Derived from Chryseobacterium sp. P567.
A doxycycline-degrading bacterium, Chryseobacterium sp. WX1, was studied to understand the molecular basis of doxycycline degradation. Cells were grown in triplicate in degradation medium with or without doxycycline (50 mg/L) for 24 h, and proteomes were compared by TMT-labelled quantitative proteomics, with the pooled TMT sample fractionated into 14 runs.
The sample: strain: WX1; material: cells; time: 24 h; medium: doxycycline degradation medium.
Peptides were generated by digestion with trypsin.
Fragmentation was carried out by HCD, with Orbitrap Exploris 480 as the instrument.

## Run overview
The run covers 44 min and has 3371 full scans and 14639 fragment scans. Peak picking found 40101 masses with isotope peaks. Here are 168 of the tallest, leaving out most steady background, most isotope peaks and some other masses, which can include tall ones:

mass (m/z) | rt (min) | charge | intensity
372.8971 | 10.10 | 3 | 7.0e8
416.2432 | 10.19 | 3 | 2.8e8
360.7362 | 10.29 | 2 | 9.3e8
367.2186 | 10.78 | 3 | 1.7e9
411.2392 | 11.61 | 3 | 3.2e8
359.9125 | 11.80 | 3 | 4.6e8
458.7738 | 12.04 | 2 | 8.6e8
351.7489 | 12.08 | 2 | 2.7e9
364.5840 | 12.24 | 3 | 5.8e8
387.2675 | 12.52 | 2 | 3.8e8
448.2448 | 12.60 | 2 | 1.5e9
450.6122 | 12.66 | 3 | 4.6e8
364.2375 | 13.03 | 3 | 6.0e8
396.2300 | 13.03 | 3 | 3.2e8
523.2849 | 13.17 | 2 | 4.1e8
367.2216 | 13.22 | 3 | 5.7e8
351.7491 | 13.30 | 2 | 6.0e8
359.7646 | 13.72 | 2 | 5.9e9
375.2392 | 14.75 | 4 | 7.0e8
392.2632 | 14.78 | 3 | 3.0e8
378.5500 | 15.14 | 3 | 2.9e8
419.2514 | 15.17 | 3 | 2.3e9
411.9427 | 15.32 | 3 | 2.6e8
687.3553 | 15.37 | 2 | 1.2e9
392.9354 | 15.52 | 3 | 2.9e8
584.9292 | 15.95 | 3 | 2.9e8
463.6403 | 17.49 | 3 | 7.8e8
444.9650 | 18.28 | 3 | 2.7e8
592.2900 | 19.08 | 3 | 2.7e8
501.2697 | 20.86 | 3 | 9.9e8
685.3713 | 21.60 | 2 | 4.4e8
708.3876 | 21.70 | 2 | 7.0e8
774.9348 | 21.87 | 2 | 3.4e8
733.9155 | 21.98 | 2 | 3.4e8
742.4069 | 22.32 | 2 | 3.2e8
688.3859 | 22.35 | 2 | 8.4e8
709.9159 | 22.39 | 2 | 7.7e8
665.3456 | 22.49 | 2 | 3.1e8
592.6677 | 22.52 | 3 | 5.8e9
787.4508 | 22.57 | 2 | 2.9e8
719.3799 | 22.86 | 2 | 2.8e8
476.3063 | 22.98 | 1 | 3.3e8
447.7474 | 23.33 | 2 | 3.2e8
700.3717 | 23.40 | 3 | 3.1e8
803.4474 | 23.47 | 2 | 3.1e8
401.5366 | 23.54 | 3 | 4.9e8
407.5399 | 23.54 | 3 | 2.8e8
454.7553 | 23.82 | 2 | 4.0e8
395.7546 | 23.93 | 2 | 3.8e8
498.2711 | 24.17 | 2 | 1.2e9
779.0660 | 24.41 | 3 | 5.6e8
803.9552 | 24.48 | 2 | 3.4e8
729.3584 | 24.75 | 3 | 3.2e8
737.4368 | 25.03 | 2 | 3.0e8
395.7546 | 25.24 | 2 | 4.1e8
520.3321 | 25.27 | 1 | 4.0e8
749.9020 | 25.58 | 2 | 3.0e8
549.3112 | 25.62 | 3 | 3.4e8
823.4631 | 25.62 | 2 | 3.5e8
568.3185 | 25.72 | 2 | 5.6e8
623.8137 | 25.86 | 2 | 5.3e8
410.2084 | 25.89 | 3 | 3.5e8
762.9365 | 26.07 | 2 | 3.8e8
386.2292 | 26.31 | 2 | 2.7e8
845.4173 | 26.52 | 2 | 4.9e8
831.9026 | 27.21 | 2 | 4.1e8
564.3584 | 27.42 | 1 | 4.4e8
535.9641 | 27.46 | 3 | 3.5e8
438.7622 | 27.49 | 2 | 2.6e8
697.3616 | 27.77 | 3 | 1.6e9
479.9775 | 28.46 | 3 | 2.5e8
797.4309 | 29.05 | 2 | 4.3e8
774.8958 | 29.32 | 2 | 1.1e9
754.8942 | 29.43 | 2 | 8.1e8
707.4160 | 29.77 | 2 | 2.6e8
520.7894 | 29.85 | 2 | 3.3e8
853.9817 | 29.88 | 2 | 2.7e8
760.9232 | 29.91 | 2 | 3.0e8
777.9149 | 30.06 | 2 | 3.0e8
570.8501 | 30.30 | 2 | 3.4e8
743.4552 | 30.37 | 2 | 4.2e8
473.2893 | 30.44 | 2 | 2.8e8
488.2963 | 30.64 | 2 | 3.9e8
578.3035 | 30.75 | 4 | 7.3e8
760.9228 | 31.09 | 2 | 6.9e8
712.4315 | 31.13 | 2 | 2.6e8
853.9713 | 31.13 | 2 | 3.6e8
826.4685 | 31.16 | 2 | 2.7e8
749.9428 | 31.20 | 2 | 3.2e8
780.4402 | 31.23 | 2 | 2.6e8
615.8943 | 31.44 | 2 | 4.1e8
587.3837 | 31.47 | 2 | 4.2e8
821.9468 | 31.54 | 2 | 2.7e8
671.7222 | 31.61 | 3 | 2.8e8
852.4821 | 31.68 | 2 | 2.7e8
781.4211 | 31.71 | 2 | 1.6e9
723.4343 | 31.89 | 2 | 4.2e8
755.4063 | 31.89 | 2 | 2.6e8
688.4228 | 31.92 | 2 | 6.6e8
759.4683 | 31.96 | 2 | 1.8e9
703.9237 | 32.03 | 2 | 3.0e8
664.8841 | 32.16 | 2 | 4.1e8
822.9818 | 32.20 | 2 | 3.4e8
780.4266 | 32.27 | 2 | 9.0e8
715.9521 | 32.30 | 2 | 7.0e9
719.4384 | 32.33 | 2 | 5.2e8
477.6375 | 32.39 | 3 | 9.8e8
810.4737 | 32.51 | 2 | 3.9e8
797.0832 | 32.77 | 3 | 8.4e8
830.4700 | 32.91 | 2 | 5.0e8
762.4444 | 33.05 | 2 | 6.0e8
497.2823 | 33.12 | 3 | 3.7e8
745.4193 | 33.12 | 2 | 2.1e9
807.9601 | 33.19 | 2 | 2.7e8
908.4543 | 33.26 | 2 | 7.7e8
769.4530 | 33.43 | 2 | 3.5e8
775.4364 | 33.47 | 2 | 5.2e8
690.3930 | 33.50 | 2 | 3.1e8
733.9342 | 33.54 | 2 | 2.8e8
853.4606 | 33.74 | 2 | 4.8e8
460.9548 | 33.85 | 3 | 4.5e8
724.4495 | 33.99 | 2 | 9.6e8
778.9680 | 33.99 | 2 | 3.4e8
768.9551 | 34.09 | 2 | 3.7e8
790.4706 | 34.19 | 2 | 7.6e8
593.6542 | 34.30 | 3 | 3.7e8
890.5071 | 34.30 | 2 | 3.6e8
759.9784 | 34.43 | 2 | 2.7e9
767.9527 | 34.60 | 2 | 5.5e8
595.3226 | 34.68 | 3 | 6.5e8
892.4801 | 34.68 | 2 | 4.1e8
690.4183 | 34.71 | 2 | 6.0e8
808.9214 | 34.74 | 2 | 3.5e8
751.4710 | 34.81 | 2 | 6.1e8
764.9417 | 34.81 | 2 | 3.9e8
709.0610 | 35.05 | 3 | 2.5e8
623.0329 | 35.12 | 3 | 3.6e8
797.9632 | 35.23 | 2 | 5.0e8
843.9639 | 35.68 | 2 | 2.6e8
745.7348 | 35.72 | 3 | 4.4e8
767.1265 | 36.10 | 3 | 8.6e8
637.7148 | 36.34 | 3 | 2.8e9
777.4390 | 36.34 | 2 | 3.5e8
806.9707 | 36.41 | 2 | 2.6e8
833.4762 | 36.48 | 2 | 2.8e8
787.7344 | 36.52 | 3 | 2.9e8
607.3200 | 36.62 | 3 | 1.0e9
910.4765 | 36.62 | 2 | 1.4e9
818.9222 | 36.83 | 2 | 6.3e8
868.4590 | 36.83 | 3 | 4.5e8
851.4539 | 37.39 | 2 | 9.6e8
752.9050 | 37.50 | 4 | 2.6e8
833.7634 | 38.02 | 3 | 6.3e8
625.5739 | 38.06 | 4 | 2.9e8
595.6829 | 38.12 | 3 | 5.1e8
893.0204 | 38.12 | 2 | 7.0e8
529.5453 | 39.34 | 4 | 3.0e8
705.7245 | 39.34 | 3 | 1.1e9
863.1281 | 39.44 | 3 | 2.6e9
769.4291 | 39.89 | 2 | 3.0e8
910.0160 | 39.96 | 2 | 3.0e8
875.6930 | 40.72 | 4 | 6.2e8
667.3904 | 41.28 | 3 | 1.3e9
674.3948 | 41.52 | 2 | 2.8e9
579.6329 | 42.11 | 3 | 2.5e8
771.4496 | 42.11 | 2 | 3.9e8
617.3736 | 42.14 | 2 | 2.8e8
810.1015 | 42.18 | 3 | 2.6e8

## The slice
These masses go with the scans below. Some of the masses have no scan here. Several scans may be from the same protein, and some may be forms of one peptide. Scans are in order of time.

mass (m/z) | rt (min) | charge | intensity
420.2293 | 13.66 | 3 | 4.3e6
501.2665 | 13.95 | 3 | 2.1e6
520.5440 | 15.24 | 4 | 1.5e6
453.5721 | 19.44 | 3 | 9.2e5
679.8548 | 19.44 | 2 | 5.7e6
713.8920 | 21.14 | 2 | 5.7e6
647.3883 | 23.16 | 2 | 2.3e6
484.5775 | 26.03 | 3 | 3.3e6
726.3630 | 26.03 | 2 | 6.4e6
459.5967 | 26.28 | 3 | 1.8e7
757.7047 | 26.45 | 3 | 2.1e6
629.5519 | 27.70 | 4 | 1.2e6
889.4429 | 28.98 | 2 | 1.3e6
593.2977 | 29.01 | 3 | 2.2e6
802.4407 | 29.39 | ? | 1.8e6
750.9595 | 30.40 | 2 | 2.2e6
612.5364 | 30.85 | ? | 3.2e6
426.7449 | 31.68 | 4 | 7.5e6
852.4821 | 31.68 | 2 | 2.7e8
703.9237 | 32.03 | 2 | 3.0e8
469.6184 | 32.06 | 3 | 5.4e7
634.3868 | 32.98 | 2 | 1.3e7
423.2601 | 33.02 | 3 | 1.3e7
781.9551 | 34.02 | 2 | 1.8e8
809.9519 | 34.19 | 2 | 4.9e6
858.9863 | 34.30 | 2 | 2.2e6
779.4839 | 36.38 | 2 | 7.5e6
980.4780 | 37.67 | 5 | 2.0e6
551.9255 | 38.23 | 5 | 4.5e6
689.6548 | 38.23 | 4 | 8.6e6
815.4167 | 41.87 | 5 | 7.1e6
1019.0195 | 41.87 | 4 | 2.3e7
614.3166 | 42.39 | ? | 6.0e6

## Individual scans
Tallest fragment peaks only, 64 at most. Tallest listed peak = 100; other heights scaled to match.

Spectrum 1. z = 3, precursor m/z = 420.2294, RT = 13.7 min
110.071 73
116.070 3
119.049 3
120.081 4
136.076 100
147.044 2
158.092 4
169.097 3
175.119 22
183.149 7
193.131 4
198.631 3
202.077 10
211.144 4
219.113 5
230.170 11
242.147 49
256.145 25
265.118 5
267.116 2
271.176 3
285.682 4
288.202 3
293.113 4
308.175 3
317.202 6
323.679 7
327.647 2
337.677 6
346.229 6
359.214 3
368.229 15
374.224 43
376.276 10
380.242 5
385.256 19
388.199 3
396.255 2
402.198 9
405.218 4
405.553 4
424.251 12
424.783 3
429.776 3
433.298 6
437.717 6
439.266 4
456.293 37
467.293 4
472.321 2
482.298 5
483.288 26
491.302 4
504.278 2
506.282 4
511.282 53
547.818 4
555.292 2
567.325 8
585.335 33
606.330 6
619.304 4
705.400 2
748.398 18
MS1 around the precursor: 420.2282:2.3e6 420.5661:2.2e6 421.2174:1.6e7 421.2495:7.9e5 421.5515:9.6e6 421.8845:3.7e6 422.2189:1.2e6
Proposed peptide: (tmt)-SGHYEAPIR, 99%
Peak identities:
  175.119 y1
  288.202 y2
  385.256 y3
  193.131 y3++
  456.293 y4
  585.335 y5
  748.398 y6
  317.202 b1
  374.224 b2
  511.282 b3
  256.145 b3++
  337.677 b4++
  402.198 b5++
  437.717 b6++
  158.092 y1-NH3
  271.176 y2-NH3
  368.229 y3-NH3
  439.266 y4-NH3
  567.325 y5-H2O
  346.229 a2
  483.288 a3
  169.097 internal AP
  183.149 internal PI-CO
  211.144 internal PI
  265.118 internal YE-CO
  293.113 internal YE
  110.071 imm(H)
  136.076 imm(Y)
  230.170 cleaved tag

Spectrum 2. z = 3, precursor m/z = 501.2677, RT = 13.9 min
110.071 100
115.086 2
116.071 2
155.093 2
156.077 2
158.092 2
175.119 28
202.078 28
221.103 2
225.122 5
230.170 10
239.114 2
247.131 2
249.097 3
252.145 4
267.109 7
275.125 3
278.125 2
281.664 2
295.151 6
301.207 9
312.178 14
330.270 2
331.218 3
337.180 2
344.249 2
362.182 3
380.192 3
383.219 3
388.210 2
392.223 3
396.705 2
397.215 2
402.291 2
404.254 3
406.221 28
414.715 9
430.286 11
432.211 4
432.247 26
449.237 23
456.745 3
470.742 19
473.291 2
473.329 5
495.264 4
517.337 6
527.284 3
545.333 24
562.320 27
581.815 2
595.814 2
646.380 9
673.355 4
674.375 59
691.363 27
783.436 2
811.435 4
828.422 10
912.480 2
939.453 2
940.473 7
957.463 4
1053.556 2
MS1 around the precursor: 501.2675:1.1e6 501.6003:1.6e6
Proposed peptide: (tmt)-AMIEHEIHHR, 99%
Peak identities:
  175.119 y1
  312.178 y2
  449.237 y3
  225.122 y3++
  562.320 y4
  281.664 y4++
  691.363 y5
  828.422 y6
  414.715 y6++
  957.463 y7
  301.207 b1
  432.247 b2
  545.333 b3
  674.375 b4
  811.435 b5
  406.221 b5++
  940.473 b6
  470.742 b6++
  1053.556 b7
  527.284 b7++
  595.814 b8++
  158.092 y1-NH3
  295.151 y2-NH3
  432.211 y3-NH3
  673.355 y5-H2O
  337.180 y5-H2O++
  939.453 y7-H2O
  397.215 b5-H2O++
  404.254 a2
  517.337 a3
  646.380 a4
  783.436 a5
  912.480 a6
  495.264 prec-H2O+++
  239.114 internal EH-CO
  247.131 internal HH-CO
  249.097 internal EH-H2O
  267.109 internal EH
  275.125 internal HH
  362.182 internal IEH-H2O
  380.192 internal IEH
  388.210 internal IHH
  110.071 imm(H)
  230.170 cleaved tag

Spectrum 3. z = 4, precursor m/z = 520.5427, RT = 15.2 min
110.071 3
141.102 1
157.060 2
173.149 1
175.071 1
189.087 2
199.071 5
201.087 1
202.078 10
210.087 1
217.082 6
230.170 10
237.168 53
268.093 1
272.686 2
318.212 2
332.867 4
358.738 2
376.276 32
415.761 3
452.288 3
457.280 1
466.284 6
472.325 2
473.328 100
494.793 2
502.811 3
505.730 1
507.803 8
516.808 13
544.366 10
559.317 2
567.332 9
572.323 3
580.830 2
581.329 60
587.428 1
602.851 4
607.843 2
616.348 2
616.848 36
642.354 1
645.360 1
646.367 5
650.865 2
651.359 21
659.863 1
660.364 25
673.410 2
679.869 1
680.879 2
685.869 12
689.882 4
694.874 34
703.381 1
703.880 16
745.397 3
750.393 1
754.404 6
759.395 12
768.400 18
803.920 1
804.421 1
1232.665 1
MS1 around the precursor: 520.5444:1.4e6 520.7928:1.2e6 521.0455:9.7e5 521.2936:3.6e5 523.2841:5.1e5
Proposed peptide: (tmt)-K(tmt)ENTTEASSEAPK(tmt), 99%
Peak identities:
  376.276 y1
  473.328 y2
  237.168 y2++
  544.366 y3
  272.686 y3++
  673.410 y4
  587.428 b1
  358.738 b2++
  415.761 b3++
  466.284 b4++
  516.808 b5++
  581.329 b6++
  616.848 b7++
  660.364 b8++
  703.880 b9++
  768.400 b10++
  803.920 b11++
  457.280 b4-H2O++
  507.803 b5-H2O++
  572.323 b6-H2O++
  607.843 b7-H2O++
  651.359 b8-H2O++
  694.874 b9-H2O++
  759.395 b10-H2O++
  157.060 internal SS-H2O
  175.071 internal SS
  189.087 internal SE-CO
  199.071 internal SE-H2O
  201.087 internal EA
  217.082 internal SE
  230.170 cleaved tag
  804.421 b11++ M+1

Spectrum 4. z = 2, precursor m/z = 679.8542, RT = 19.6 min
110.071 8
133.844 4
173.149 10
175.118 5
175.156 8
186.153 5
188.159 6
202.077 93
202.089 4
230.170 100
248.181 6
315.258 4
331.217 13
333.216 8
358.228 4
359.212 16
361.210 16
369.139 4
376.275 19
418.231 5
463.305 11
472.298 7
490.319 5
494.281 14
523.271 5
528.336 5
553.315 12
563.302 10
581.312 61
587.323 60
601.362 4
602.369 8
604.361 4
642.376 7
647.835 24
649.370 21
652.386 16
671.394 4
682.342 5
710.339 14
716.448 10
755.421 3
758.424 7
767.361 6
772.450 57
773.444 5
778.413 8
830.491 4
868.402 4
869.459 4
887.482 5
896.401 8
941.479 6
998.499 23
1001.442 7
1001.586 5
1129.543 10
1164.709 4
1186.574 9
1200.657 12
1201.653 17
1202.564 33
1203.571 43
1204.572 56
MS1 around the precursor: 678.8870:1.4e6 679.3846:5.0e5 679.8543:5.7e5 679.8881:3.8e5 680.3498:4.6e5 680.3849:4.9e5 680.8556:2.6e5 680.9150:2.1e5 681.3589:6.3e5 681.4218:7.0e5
Proposed peptide: (tmt)-MGYEGESK(tmt), 90%
Peak identities:
  376.275 y1
  463.305 y2
  649.370 y4
  778.413 y5
  941.479 y6
  998.499 y7
  361.210 b1
  418.231 b2
  710.339 b4
  767.361 b5
  896.401 b6
  333.216 a1
  682.342 a4
  868.402 a6
  230.170 cleaved tag

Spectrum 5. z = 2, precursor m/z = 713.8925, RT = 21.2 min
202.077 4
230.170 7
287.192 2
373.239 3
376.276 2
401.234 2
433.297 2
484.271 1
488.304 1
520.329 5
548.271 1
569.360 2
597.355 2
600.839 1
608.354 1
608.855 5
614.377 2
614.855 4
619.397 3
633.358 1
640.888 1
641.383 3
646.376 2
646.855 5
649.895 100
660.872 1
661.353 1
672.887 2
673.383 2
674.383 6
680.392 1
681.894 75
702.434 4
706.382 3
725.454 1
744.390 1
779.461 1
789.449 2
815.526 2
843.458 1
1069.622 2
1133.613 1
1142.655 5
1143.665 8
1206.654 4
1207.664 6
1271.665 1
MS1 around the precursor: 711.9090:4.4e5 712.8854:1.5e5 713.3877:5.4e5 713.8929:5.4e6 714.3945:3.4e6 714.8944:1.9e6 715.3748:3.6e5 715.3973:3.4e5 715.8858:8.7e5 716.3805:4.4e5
Proposed peptide: (tmt)-GNM(ox)LM(ox)VSGK(tmt), 90%
Peak identities:
  376.276 y1
  433.297 y2
  520.329 y3
  619.397 y4
  287.192 b1
  401.234 b2
  548.271 b3
  661.353 b4
  702.434 y5-CH4SO
  484.271 b3-CH4SO
  597.355 b4-CH4SO
  744.390 b5-CH4SO
  843.458 b6-CH4SO
  373.239 a2
  633.358 a4
  681.894 prec-CH4SO++
  230.170 cleaved tag

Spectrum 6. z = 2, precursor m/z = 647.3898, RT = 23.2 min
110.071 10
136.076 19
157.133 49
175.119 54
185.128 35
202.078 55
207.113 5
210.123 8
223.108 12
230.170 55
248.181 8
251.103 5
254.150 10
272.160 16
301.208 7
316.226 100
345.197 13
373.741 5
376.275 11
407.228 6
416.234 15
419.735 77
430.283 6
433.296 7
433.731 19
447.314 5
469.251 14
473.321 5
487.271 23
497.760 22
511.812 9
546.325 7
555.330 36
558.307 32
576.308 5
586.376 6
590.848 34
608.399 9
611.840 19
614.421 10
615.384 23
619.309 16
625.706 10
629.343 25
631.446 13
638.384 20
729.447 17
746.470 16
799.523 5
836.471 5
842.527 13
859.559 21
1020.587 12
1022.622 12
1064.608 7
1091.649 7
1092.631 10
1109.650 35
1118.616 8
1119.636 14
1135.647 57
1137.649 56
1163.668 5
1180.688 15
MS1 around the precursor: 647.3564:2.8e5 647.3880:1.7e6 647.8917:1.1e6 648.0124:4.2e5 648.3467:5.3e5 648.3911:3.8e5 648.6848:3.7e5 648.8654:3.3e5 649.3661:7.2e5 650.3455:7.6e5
Proposed peptide: LASYLDK(tmt)VR, 99%
Peak identities:
  175.119 y1
  631.446 y3
  746.470 y4
  373.741 y4++
  859.559 y5
  430.283 y5++
  1022.622 y6
  511.812 y6++
  1109.650 y7
  555.330 y7++
  1180.688 y8
  590.848 y8++
  185.128 b2
  272.160 b3
  1020.587 b7
  614.421 y3-NH3
  729.447 y4-NH3
  842.527 y5-NH3
  1091.649 y7-H2O
  1092.631 y7-NH3
  546.325 y7-H2O++
  1163.668 y8-NH3
  254.150 b3-H2O
  157.133 a2
  638.384 prec-H2O++
  586.376 internal LDK(tmt)
  136.076 imm(Y)
  230.170 cleaved tag

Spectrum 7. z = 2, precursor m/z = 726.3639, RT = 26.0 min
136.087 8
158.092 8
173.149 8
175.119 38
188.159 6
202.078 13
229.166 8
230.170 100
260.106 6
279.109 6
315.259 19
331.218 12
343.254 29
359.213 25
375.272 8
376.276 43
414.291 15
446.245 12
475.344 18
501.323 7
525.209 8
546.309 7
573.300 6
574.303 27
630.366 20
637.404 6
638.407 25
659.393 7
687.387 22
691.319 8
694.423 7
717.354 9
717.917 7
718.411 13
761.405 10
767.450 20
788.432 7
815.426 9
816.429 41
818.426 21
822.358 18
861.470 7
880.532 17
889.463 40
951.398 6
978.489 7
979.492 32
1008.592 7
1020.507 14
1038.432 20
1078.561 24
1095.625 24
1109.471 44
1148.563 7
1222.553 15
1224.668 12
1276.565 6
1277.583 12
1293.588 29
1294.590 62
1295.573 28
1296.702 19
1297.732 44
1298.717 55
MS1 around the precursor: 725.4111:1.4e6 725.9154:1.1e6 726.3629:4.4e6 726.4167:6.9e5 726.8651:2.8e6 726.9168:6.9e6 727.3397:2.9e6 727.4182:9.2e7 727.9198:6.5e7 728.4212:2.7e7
Proposed peptide: (tmt)-LASEMGAMQER, 99%
Peak identities:
  175.119 y1
  691.319 y6
  822.358 y7
  951.398 y8
  1038.432 y9
  1109.471 y10
  343.254 b1
  414.291 b2
  501.323 b3
  630.366 b4
  761.405 b5
  818.426 b6
  889.463 b7
  1020.507 b8
  1148.563 b9
  158.092 y1-NH3
  315.259 a1
  861.470 a7
  717.354 prec-H2O++
  260.106 internal MGA
  230.170 cleaved tag

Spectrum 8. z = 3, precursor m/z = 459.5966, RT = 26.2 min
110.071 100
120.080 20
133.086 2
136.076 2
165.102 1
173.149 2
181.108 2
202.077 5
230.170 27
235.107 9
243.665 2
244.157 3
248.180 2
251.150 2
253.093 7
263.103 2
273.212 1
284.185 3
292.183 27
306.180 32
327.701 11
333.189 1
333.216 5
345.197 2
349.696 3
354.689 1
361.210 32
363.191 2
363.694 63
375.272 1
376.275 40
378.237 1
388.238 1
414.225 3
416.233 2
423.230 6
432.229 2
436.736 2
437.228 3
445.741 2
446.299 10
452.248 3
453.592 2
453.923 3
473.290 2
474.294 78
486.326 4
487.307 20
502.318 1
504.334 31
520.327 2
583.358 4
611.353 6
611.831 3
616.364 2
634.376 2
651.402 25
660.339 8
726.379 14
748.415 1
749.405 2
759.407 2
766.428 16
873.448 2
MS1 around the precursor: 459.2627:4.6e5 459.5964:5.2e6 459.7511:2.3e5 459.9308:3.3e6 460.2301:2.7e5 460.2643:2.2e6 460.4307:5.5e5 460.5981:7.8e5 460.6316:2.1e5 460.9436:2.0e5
Proposed peptide: (tmt)-MLHDFQK(tmt), 99%
Peak identities:
  376.275 y1
  504.334 y2
  651.402 y3
  766.428 y4
  452.248 y5++
  361.210 b1
  474.294 b2
  611.353 b3
  306.180 b3++
  726.379 b4
  363.694 b4++
  873.448 b5
  437.228 b5++
  486.326 y2-H2O
  487.307 y2-NH3
  244.157 y2-NH3++
  634.376 y3-NH3
  748.415 y4-H2O
  749.405 y4-NH3
  354.689 b4-H2O++
  333.216 a1
  446.299 a2
  583.358 a3
  453.592 prec-H2O+++
  453.923 prec-NH3+++
  235.107 internal DF-CO
  251.150 internal LH
  253.093 internal HD
  263.103 internal DF
  110.071 imm(H)
  120.080 imm(F)
  230.170 cleaved tag

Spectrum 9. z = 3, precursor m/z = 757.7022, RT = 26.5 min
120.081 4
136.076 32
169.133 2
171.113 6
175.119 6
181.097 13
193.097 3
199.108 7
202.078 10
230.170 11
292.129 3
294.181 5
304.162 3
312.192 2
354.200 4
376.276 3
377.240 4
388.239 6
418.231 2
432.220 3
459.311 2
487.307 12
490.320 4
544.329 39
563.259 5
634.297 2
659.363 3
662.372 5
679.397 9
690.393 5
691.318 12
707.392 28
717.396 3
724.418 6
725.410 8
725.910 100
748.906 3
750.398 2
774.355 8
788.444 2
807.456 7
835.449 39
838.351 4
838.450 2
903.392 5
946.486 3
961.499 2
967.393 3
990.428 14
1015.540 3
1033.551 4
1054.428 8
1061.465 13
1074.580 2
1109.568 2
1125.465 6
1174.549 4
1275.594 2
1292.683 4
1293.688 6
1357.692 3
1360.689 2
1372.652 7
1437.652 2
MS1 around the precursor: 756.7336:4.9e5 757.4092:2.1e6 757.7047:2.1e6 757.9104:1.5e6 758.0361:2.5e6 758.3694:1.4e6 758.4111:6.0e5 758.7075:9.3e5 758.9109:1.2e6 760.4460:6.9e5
Proposed peptide: (tmt)-SAVGYQPTLASEM(ox)GAMQER, 99%
Peak identities:
  175.119 y1
  304.162 y2
  432.220 y3
  563.259 y4
  634.297 y5
  691.318 y6
  838.351 y7
  967.393 y8
  1054.428 y9
  1125.465 y10
  388.239 b2
  487.307 b3
  544.329 b4
  707.392 b5
  835.449 b6
  1033.551 b8
  774.355 y7-CH4SO
  903.392 y8-CH4SO
  990.428 y9-CH4SO
  1061.465 y10-CH4SO
  1174.549 y11-CH4SO
  1275.594 y12-CH4SO
  1372.652 y13-CH4SO
  1015.540 b8-H2O
  459.311 a3
  679.397 a5
  807.456 a6
  171.113 internal AV
  181.097 internal PT-H2O
  199.108 internal PT
  292.129 internal YQ
  294.181 internal PTL-H2O
  312.192 internal PTL
  136.076 imm(Y)
  230.170 cleaved tag

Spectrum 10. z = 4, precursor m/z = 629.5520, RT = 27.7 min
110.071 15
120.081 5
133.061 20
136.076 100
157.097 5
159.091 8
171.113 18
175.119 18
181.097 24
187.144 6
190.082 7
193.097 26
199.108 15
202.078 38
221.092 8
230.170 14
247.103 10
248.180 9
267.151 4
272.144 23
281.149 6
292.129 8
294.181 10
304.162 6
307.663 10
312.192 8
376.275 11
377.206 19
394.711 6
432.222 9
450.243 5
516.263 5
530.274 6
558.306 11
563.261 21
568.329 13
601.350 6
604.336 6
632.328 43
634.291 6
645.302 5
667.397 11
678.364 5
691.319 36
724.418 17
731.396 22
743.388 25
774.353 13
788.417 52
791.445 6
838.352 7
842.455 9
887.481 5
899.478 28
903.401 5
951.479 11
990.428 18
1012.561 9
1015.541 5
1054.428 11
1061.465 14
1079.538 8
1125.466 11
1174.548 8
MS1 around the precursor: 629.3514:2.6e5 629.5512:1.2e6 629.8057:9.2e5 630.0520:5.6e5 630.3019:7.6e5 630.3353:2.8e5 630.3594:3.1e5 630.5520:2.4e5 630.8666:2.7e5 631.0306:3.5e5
Compared with scan 9, the neutral mass is about 244.09 Da heavier. Recurring here: that scan's y1, y2, y3, y4, y6, y7, y9 and y10. Moved by the same mass: scan 9's b2 to 632.328 (b4 here), b3 to 731.396 (b5 here), b4 to 788.417 (b6 here), b5 to 951.479 (b7 here), b6 to 1079.538 (b8 here).
Proposed peptide: (tmt)-M(ox)PSAVGYQPTLASEM(ox)GAMQER, 99%
Peak identities:
  175.119 y1
  304.162 y2
  432.222 y3
  563.261 y4
  691.319 y6
  838.352 y7
  1054.428 y9
  1125.466 y10
  377.206 b1
  632.328 b4
  731.396 b5
  788.417 b6
  951.479 b7
  1079.538 b8
  774.353 y7-CH4SO
  903.401 y8-CH4SO
  990.428 y9-CH4SO
  1061.465 y10-CH4SO
  1174.548 y11-CH4SO
  568.329 b4-CH4SO
  667.397 b5-CH4SO
  724.418 b6-CH4SO
  887.481 b7-CH4SO
  1015.541 b8-CH4SO
  604.336 a4
  157.097 internal VG
  171.113 internal AV
  181.097 internal PT-H2O
  193.097 internal GY-CO
  199.108 internal PT
  221.092 internal GY
  292.129 internal YQ
  294.181 internal PTL-H2O
  312.192 internal PTL
  136.076 imm(Y)
  230.170 cleaved tag

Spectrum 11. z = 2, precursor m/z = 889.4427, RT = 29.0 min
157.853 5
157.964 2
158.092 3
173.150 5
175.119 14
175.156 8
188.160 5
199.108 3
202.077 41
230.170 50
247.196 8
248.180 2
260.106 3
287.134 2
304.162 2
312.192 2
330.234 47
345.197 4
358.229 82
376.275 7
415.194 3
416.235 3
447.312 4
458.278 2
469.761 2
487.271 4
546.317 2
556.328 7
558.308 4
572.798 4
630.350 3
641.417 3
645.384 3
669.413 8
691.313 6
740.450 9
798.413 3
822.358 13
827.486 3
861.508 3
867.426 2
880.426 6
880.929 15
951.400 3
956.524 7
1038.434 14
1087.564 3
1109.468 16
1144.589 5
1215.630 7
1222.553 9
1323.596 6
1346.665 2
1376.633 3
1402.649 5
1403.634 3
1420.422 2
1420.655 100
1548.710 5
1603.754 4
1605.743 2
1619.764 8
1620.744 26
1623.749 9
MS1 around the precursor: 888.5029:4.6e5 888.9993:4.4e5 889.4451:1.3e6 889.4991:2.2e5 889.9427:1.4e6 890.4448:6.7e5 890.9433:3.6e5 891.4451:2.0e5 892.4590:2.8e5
Compared with scan 7, this peptide measures about 326.16 Da heavier. The peaks in common include that scan's y1, y6, y7, y8, y9 and y10. Moved by the same mass: that scan's b1 to 669.413 (b4 here), b2 to 740.450 (b5 here), b3 to 827.486 (b6 here), b4 to 956.524 (b7 here), b5 to 1087.564 (b8 here).
Proposed peptide: (tmt)-QPTLASEMGAMQER, 99%
Peak identities:
  175.119 y1
  304.162 y2
  691.313 y6
  822.358 y7
  951.400 y8
  1038.434 y9
  1109.468 y10
  1222.553 y11
  1323.596 y12
  1420.655 y13
  358.229 b1
  556.328 b3
  669.413 b4
  740.450 b5
  827.486 b6
  956.524 b7
  1087.564 b8
  1144.589 b9
  1215.630 b10
  1346.665 b11
  1603.754 b13
  158.092 y1-NH3
  287.134 y2-NH3
  415.194 y3-NH3
  1402.649 y13-H2O
  1403.634 y13-NH3
  330.234 a1
  641.417 a4
  880.929 prec-NH3++
  199.108 internal PT
  260.106 internal MQ
  312.192 internal PTL
  230.170 cleaved tag

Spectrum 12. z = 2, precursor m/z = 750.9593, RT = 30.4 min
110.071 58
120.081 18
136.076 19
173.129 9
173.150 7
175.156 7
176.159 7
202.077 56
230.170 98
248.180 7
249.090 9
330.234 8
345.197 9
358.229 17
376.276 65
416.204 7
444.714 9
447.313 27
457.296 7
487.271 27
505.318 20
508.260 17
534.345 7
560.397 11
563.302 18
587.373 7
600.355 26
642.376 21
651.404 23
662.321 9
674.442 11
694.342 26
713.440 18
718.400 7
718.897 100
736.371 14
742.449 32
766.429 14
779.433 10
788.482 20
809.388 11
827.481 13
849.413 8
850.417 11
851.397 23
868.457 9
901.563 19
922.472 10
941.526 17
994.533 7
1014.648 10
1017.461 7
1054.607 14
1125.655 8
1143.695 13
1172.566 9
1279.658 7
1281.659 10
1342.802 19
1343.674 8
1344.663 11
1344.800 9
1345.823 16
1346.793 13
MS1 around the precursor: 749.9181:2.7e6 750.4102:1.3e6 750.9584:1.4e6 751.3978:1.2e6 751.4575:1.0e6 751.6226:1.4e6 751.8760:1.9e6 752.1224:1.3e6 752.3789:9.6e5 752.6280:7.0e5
Proposed peptide: (tmt)-QELINNIAK(tmt), 99%
Peak identities:
  376.276 y1
  447.313 y2
  560.397 y3
  674.442 y4
  788.482 y5
  901.563 y6
  1014.648 y7
  1143.695 y8
  358.229 b1
  487.271 b2
  600.355 b3
  713.440 b4
  827.481 b5
  941.526 b6
  1054.607 b7
  1125.655 b8
  330.234 a1
  742.449 prec-NH3++
  230.170 cleaved tag

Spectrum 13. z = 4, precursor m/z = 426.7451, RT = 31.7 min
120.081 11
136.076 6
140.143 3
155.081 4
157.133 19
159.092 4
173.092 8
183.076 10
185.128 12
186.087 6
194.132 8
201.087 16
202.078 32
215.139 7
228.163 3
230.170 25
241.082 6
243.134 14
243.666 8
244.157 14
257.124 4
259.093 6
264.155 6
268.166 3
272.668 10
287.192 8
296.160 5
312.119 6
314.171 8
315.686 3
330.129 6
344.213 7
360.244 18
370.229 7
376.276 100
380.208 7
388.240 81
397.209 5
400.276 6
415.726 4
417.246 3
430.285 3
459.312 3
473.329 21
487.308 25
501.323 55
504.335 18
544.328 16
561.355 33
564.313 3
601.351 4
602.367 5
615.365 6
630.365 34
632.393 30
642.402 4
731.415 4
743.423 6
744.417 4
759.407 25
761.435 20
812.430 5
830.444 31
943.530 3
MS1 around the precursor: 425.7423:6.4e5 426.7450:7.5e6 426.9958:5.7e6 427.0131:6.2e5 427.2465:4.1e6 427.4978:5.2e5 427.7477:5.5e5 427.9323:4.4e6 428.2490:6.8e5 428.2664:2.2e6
Proposed peptide: (tmt)-GTIEEAIEAGQK(tmt), 99%
Peak identities:
  376.276 y1
  504.335 y2
  561.355 y3
  632.393 y4
  761.435 y5
  287.192 b1
  388.240 b2
  501.323 b3
  630.365 b4
  759.407 b5
  830.444 b6
  943.530 b7
  487.308 y2-NH3
  244.157 y2-NH3++
  544.328 y3-NH3
  272.668 y3-NH3++
  615.365 y4-NH3
  743.423 y5-H2O
  370.229 b2-H2O
  812.430 b6-H2O
  360.244 a2
  473.329 a3
  602.367 a4
  731.415 a5
  157.133 internal AI-CO
  173.092 internal EA-CO
  183.076 internal EA-H2O
  185.128 internal AI
  186.087 internal GQ
  201.087 internal EA
  215.139 internal TI
  241.082 internal EE-H2O
  243.134 internal IE
  257.124 internal AGQ
  259.093 internal EE
  296.160 internal EAI-H2O
  312.119 internal EEA-H2O
  314.171 internal EAI
  330.129 internal EEA
  230.170 cleaved tag

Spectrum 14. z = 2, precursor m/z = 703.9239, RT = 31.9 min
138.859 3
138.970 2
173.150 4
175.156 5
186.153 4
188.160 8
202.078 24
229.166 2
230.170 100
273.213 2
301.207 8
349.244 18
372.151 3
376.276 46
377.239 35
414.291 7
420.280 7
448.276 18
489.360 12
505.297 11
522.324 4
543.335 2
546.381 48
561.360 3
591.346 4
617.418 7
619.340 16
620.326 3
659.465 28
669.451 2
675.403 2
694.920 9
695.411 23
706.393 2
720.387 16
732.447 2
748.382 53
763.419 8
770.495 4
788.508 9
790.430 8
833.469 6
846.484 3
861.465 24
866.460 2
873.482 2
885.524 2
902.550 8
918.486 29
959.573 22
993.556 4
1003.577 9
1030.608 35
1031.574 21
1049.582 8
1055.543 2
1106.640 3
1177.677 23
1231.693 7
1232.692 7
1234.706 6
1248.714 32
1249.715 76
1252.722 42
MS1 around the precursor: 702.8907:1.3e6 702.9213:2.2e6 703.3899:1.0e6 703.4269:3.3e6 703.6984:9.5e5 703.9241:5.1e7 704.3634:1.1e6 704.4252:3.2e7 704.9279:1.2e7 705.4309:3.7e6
Proposed peptide: (tmt)-FAGNEIGLK(tmt), 99%
Peak identities:
  376.276 y1
  489.360 y2
  546.381 y3
  659.465 y4
  788.508 y5
  902.550 y6
  959.573 y7
  1030.608 y8
  377.239 b1
  448.276 b2
  505.297 b3
  619.340 b4
  748.382 b5
  861.465 b6
  918.486 b7
  1031.574 b8
  770.495 y5-H2O
  885.524 y6-NH3
  349.244 a1
  420.280 a2
  591.346 a4
  720.387 a5
  833.469 a6
  1003.577 a8
  694.920 prec-H2O++
  695.411 prec-NH3++
  372.151 internal AGNE
  230.170 cleaved tag

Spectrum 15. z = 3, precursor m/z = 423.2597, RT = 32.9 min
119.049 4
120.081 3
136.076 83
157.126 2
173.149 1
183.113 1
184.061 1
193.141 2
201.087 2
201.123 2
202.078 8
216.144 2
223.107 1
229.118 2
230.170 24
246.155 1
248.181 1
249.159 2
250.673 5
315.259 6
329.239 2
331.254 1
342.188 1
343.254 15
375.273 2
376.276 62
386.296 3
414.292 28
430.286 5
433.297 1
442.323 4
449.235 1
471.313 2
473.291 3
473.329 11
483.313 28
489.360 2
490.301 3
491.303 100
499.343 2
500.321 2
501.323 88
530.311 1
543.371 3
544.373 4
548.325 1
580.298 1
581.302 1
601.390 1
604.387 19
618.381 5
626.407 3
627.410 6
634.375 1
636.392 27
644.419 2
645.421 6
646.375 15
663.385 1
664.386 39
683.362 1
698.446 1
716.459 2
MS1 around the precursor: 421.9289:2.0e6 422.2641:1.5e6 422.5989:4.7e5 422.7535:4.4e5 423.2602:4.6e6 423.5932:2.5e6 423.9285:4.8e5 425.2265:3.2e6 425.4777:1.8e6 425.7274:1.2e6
Proposed peptide: (tmt)-LASYLDK(tmt), 95%
Peak identities:
  376.276 y1
  491.303 y2
  246.155 y2++
  604.387 y3
  343.254 b1
  414.292 b2
  501.323 b3
  664.386 b4
  473.291 y2-H2O
  483.313 b3-H2O
  646.375 b4-H2O
  315.259 a1
  386.296 a2
  473.329 a3
  636.392 a4
  201.123 internal LD-CO
  229.118 internal LD
  136.076 imm(Y)
  230.170 cleaved tag

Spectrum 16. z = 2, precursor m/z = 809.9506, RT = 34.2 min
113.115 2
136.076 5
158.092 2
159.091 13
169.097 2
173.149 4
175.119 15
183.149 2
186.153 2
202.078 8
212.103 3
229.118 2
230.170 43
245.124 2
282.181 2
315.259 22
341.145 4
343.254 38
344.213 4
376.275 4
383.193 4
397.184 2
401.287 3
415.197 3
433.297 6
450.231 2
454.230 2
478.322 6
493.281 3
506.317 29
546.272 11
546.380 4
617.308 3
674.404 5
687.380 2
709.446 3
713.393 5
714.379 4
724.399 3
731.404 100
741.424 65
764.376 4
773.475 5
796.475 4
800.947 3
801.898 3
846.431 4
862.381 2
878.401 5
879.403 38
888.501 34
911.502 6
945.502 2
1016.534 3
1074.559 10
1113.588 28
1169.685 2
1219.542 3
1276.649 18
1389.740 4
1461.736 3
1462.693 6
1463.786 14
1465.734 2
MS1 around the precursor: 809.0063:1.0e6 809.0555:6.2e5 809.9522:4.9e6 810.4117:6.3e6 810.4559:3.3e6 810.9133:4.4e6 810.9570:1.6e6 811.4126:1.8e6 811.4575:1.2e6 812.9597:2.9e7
Proposed peptide: (tmt)-IYPAVDPLASTSR, 99%
Peak identities:
  175.119 y1
  450.231 y4
  731.404 y7
  846.431 y8
  945.502 y9
  1016.534 y10
  1113.588 y11
  1276.649 y12
  343.254 b1
  506.317 b2
  674.404 b4
  773.475 b5
  888.501 b6
  1169.685 b9
  158.092 y1-NH3
  245.124 y2-NH3
  713.393 y7-H2O
  714.379 y7-NH3
  315.259 a1
  478.322 a2
  800.947 prec-H2O++
  169.097 internal PA
  282.181 internal PLA
  383.193 internal PAVD
  136.076 imm(Y)
  230.170 cleaved tag

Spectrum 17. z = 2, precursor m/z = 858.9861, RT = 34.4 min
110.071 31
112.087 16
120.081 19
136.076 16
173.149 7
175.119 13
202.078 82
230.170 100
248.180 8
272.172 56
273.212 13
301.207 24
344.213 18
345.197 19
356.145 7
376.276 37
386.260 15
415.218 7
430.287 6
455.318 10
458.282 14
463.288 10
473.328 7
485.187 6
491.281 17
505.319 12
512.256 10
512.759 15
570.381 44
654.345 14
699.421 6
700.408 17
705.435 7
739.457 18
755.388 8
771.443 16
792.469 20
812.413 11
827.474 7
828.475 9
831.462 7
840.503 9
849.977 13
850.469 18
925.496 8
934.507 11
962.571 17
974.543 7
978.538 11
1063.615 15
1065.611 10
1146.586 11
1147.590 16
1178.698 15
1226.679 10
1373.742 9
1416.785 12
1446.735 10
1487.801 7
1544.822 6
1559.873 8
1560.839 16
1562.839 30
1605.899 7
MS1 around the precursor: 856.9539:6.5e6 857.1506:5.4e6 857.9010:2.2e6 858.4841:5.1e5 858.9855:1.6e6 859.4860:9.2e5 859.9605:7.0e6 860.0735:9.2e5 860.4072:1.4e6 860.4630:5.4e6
Proposed peptide: (tmt)-NFYTGISSIEK(tmt), 99%
Peak identities:
  376.276 y1
  505.319 y2
  705.435 y4
  792.469 y5
  962.571 y7
  1063.615 y8
  1226.679 y9
  1373.742 y10
  344.213 b1
  491.281 b2
  654.345 b3
  755.388 b4
  812.413 b5
  925.496 b6
  463.288 a2
  849.977 prec-H2O++
  850.469 prec-NH3++
  120.081 imm(F)
  136.076 imm(Y)
  230.170 cleaved tag

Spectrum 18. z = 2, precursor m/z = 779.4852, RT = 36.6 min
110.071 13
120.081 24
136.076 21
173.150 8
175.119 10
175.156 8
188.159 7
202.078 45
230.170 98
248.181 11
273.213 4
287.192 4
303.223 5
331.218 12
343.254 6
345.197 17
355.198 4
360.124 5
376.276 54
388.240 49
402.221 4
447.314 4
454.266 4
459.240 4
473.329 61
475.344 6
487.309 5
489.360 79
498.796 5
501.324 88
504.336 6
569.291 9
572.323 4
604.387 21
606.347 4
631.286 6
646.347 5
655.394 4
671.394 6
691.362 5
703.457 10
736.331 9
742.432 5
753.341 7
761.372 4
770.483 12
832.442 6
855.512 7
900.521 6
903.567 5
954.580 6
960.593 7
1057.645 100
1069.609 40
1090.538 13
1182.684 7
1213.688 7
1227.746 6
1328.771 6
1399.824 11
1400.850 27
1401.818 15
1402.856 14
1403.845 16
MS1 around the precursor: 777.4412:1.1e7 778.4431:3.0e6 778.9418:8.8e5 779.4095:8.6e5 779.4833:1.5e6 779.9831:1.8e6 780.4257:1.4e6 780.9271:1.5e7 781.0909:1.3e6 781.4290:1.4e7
Proposed peptide: (tmt)-TGIPGSLVDIK(tmt), 99%
Peak identities:
  376.276 y1
  489.360 y2
  604.387 y3
  703.457 y4
  903.567 y6
  960.593 y7
  1057.645 y8
  1227.746 y10
  331.218 b1
  388.240 b2
  501.324 b3
  655.394 b5
  742.432 b6
  855.512 b7
  954.580 b8
  1069.609 b9
  1182.684 b10
  303.223 a1
  473.329 a3
  770.483 prec-H2O++
  355.198 internal IPGS
  454.266 internal PGSLV
  569.291 internal PGSLVD
  230.170 cleaved tag

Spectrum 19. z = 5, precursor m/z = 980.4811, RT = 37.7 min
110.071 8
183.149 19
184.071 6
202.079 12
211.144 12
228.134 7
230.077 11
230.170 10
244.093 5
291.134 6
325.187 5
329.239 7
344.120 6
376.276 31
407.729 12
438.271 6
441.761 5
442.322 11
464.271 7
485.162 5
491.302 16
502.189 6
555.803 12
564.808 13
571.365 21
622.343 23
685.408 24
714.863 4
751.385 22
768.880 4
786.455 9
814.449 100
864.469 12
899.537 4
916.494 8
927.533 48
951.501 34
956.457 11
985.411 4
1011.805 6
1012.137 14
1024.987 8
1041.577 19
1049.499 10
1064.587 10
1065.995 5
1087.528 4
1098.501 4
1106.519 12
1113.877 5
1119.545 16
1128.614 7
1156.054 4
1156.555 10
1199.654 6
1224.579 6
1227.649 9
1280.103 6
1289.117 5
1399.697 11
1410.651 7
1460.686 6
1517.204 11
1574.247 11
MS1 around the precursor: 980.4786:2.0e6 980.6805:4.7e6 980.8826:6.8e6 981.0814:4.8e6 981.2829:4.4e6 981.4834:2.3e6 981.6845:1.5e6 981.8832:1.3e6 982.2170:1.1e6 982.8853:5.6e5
Proposed peptide: (tmt)-VLENEINSANDNPIINVEDQHVYHGGNFHGDYISLEMDK(tmt), 99%
Peak identities:
  376.276 y1
  491.302 y2
  622.343 y3
  751.385 y4
  864.469 y5
  951.501 y6
  1064.587 y7
  1227.649 y8
  1399.697 y10
  768.880 y11++
  956.457 y15++
  1024.987 y16++
  1106.519 y17++
  1156.054 y18++
  1224.579 y19++
  1410.651 y22++
  1517.204 y24++
  1011.805 y24+++
  1049.499 y25+++
  1119.545 y27+++
  329.239 b1
  442.322 b2
  571.365 b3
  685.408 b4
  814.449 b5
  927.533 b6
  1041.577 b7
  1128.614 b8
  1199.654 b9
  1280.103 y20-NH3++
  786.455 a5
  899.537 a6
  183.149 internal PI-CO
  211.144 internal PI
  228.134 internal IN
  230.077 internal ND
  244.093 internal EN
  325.187 internal NPI
  344.120 internal NDN
  438.271 internal NPII
  110.071 imm(H)
  230.170 cleaved tag
  1012.137 y24+++ M+1
  1156.555 y18++ M+1

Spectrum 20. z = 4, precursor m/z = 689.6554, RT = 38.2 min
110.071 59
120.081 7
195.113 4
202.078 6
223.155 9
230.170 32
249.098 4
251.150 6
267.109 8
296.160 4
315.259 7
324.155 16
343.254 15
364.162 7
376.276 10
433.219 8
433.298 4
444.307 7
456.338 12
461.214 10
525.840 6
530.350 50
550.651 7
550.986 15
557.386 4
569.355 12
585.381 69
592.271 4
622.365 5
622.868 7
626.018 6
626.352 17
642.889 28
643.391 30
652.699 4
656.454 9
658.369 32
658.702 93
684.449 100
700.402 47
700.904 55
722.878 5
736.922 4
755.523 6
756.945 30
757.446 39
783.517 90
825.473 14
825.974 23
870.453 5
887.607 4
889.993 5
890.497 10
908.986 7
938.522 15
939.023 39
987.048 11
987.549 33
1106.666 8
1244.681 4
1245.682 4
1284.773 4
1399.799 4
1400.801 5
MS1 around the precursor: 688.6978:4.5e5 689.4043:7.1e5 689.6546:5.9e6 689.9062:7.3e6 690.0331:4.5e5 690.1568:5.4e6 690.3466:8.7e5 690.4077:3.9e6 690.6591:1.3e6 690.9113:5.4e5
Proposed peptide: (tmt)-IIEVVPPEHIDFSYK(tmt)PGK(tmt), 99%
Peak identities:
  376.276 y1
  433.298 y2
  530.350 y3
  887.607 y4
  444.307 y4++
  525.840 y5++
  569.355 y6++
  1284.773 y7
  642.889 y7++
  1399.799 y8
  700.402 y8++
  756.945 y9++
  825.473 y10++
  550.651 y10+++
  889.993 y11++
  938.522 y12++
  626.018 y12+++
  987.048 y13++
  658.369 y13+++
  343.254 b1
  456.338 b2
  585.381 b3
  684.449 b4
  783.517 b5
  1106.666 b8
  622.365 b9++
  315.259 a1
  557.386 a3
  656.454 a4
  755.523 a5
  195.113 internal PP
  223.155 internal HI-CO
  249.098 internal EH-H2O
  251.150 internal HI
  267.109 internal EH
  324.155 internal PPE
  364.162 internal PEH
  461.214 internal PPEH
  592.271 internal PEHID
  110.071 imm(H)
  120.081 imm(F)
  230.170 cleaved tag
  622.868 b9++ M+1
  643.391 y7++ M+1
  700.904 y8++ M+1
  757.446 y9++ M+1
  825.974 y10++ M+1
  890.497 y11++ M+1
  1400.801 y8 M+1

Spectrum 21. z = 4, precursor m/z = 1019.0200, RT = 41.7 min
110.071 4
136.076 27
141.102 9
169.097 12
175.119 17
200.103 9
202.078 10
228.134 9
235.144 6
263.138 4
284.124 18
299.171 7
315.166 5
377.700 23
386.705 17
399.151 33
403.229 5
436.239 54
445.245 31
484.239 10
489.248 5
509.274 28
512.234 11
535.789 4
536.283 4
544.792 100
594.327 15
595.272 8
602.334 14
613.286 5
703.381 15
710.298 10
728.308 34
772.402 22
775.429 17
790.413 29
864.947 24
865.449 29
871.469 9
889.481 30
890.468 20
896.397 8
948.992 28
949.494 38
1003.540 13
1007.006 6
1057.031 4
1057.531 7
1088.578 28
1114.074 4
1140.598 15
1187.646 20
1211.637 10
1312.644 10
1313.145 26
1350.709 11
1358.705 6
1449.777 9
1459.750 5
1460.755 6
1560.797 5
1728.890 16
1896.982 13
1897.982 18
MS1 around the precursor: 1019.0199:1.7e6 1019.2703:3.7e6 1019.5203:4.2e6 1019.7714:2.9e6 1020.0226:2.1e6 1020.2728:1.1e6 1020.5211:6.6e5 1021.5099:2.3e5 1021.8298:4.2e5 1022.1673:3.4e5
Proposed peptide: (tmt)-N(deam)GSITSVQAVYVPADDLTDPAPATTFAHLDATTVLDR, 95%
Peak identities:
  175.119 y1
  403.229 y3
  775.429 y7
  1003.540 y9
  1140.598 y10
  1211.637 y11
  1358.705 y12
  1459.750 y13
  1560.797 y14
  1728.890 y16
  864.947 y16++
  1896.982 y18
  948.992 y18++
  1057.031 y20++
  1312.644 y25++
  489.248 b3
  602.334 b4
  703.381 b5
  790.413 b6
  889.481 b7
  1088.578 b9
  1187.646 b10
  1350.709 b11
  1449.777 b12
  772.402 b6-H2O
  871.469 b7-H2O
  141.102 internal PA-CO
  169.097 internal PA
  200.103 internal QA
  228.134 internal VQ
  235.144 internal VY-CO
  263.138 internal VY
  284.124 internal PAD
  299.171 internal VQA
  315.166 internal SVQ
  399.151 internal PADD
  512.234 internal PADDL
  613.286 internal PADDLT
  110.071 imm(H)
  136.076 imm(Y)
  865.449 y16++ M+1
  949.494 y18++ M+1
  1057.531 y20++ M+1
  1313.145 y25++ M+1
  1460.755 y13 M+1
  1897.982 y18 M+1

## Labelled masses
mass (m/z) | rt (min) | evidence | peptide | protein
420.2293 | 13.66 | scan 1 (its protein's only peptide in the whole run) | (tmt)-SGHYEAPIR | Hydrogenase (A0A1Z3W6N2) (rests on one peptide)
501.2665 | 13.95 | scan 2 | (tmt)-AMIEHEIHHR | DinB family protein (A0A411DSZ5)
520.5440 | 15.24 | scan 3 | (tmt)-K(tmt)ENTTEASSEAPK(tmt) | Hemin ABC transporter substrate-binding protein (A0A411DLP3)
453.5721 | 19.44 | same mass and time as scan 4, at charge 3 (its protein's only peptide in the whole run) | (tmt)-MGYEGESK(tmt) | TonB-dependent receptor (A0A411DLW0) (rests on one peptide)
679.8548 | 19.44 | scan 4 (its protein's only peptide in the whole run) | (tmt)-MGYEGESK(tmt) | TonB-dependent receptor (A0A411DLW0) (rests on one peptide)
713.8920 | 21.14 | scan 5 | (tmt)-GNM(ox)LM(ox)VSGK(tmt) | Hemin ABC transporter substrate-binding protein (A0A411DLP3)
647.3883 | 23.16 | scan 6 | LASYLDK(tmt)VR | KRT10 of Homo sapiens (or a close relative), a contaminant
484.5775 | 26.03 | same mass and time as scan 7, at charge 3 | (tmt)-LASEMGAMQER | atpD
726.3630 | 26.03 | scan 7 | (tmt)-LASEMGAMQER | atpD
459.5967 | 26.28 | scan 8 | (tmt)-MLHDFQK(tmt) | Histidine--tRNA ligase (A0A411DQF3)
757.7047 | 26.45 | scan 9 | (tmt)-SAVGYQPTLASEM(ox)GAMQER | atpD
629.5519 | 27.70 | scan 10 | (tmt)-M(ox)PSAVGYQPTLASEM(ox)GAMQER | atpD
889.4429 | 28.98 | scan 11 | (tmt)-QPTLASEMGAMQER | atpD
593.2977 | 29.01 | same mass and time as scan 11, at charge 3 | (tmt)-QPTLASEMGAMQER | atpD
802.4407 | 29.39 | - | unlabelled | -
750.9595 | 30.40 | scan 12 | (tmt)-QELINNIAK(tmt) | atpD
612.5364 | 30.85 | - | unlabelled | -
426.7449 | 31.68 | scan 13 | (tmt)-GTIEEAIEAGQK(tmt) | atpD
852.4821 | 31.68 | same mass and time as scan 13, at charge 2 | (tmt)-GTIEEAIEAGQK(tmt) | atpD
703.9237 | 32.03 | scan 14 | (tmt)-FAGNEIGLK(tmt) | Histidine--tRNA ligase (A0A411DQF3)
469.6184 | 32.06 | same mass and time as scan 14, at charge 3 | (tmt)-FAGNEIGLK(tmt) | Histidine--tRNA ligase (A0A411DQF3)
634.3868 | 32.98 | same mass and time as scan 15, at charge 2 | (tmt)-LASYLDK(tmt) | KRT10 of Homo sapiens (or a close relative), a contaminant
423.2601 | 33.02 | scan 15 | (tmt)-LASYLDK(tmt) | KRT10 of Homo sapiens (or a close relative), a contaminant
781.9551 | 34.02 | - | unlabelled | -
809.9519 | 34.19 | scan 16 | (tmt)-IYPAVDPLASTSR | atpD
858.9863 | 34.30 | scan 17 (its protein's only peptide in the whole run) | (tmt)-NFYTGISSIEK(tmt) | Ferritin-like domain-containing protein (A0A411DL96) (rests on one peptide)
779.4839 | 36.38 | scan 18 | (tmt)-TGIPGSLVDIK(tmt) | atpD
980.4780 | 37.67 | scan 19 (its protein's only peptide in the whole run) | (tmt)-VLENEINSANDNPIINVEDQHVYHGGNFHGDYISLEMDK(tmt) | Aromatic amino acid lyase (A0A411DNT8) (rests on one peptide)
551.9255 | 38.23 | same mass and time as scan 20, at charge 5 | (tmt)-IIEVVPPEHIDFSYK(tmt)PGK(tmt) | DinB family protein (A0A411DSZ5)
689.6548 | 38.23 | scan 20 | (tmt)-IIEVVPPEHIDFSYK(tmt)PGK(tmt) | DinB family protein (A0A411DSZ5)
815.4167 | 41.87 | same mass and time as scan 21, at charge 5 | (tmt)-N(deam)GSITSVQAVYVPADDLTDPAPATTFAHLDATTVLDR | atpD
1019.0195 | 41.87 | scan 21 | (tmt)-N(deam)GSITSVQAVYVPADDLTDPAPATTFAHLDATTVLDR | atpD
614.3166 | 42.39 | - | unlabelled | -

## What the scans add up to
- Scans 2 and 20: 2 peptides of DinB family protein (EU348_20580, A0A411DSZ5, Chryseobacterium indologenes). These scans cover residues 23-40 and 126-135 of its 167 residues.
- Scans 3 and 5: 2 peptides of Hemin ABC transporter substrate-binding protein (EU348_08890, A0A411DLP3, Chryseobacterium indologenes). These scans cover residues 25-37 and 181-189 of its 292 residues.
- Scans 6 and 15: 2 peptides of Keratin, type I cytoskeletal 10 (KRT10, P13645, Homo sapiens), a common contaminant. These scans cover residues 157-165 of its 584 residues.
- Scans 7, 9, 10, 11, 12, 13, 16, 18 and 21: 9 peptides of ATP synthase subunit beta (atpD, A0A411DN17, Chryseobacterium indologenes). These scans cover residues 166-174, 299-319, 325-361, 368-380, 449-459 and 485-496 of its 502 residues.
- Scans 8 and 14: 2 peptides of Histidine--tRNA ligase (EU348_15920, A0A411DQF3, Chryseobacterium indologenes). These scans cover residues 81-87 and 261-269 of its 411 residues.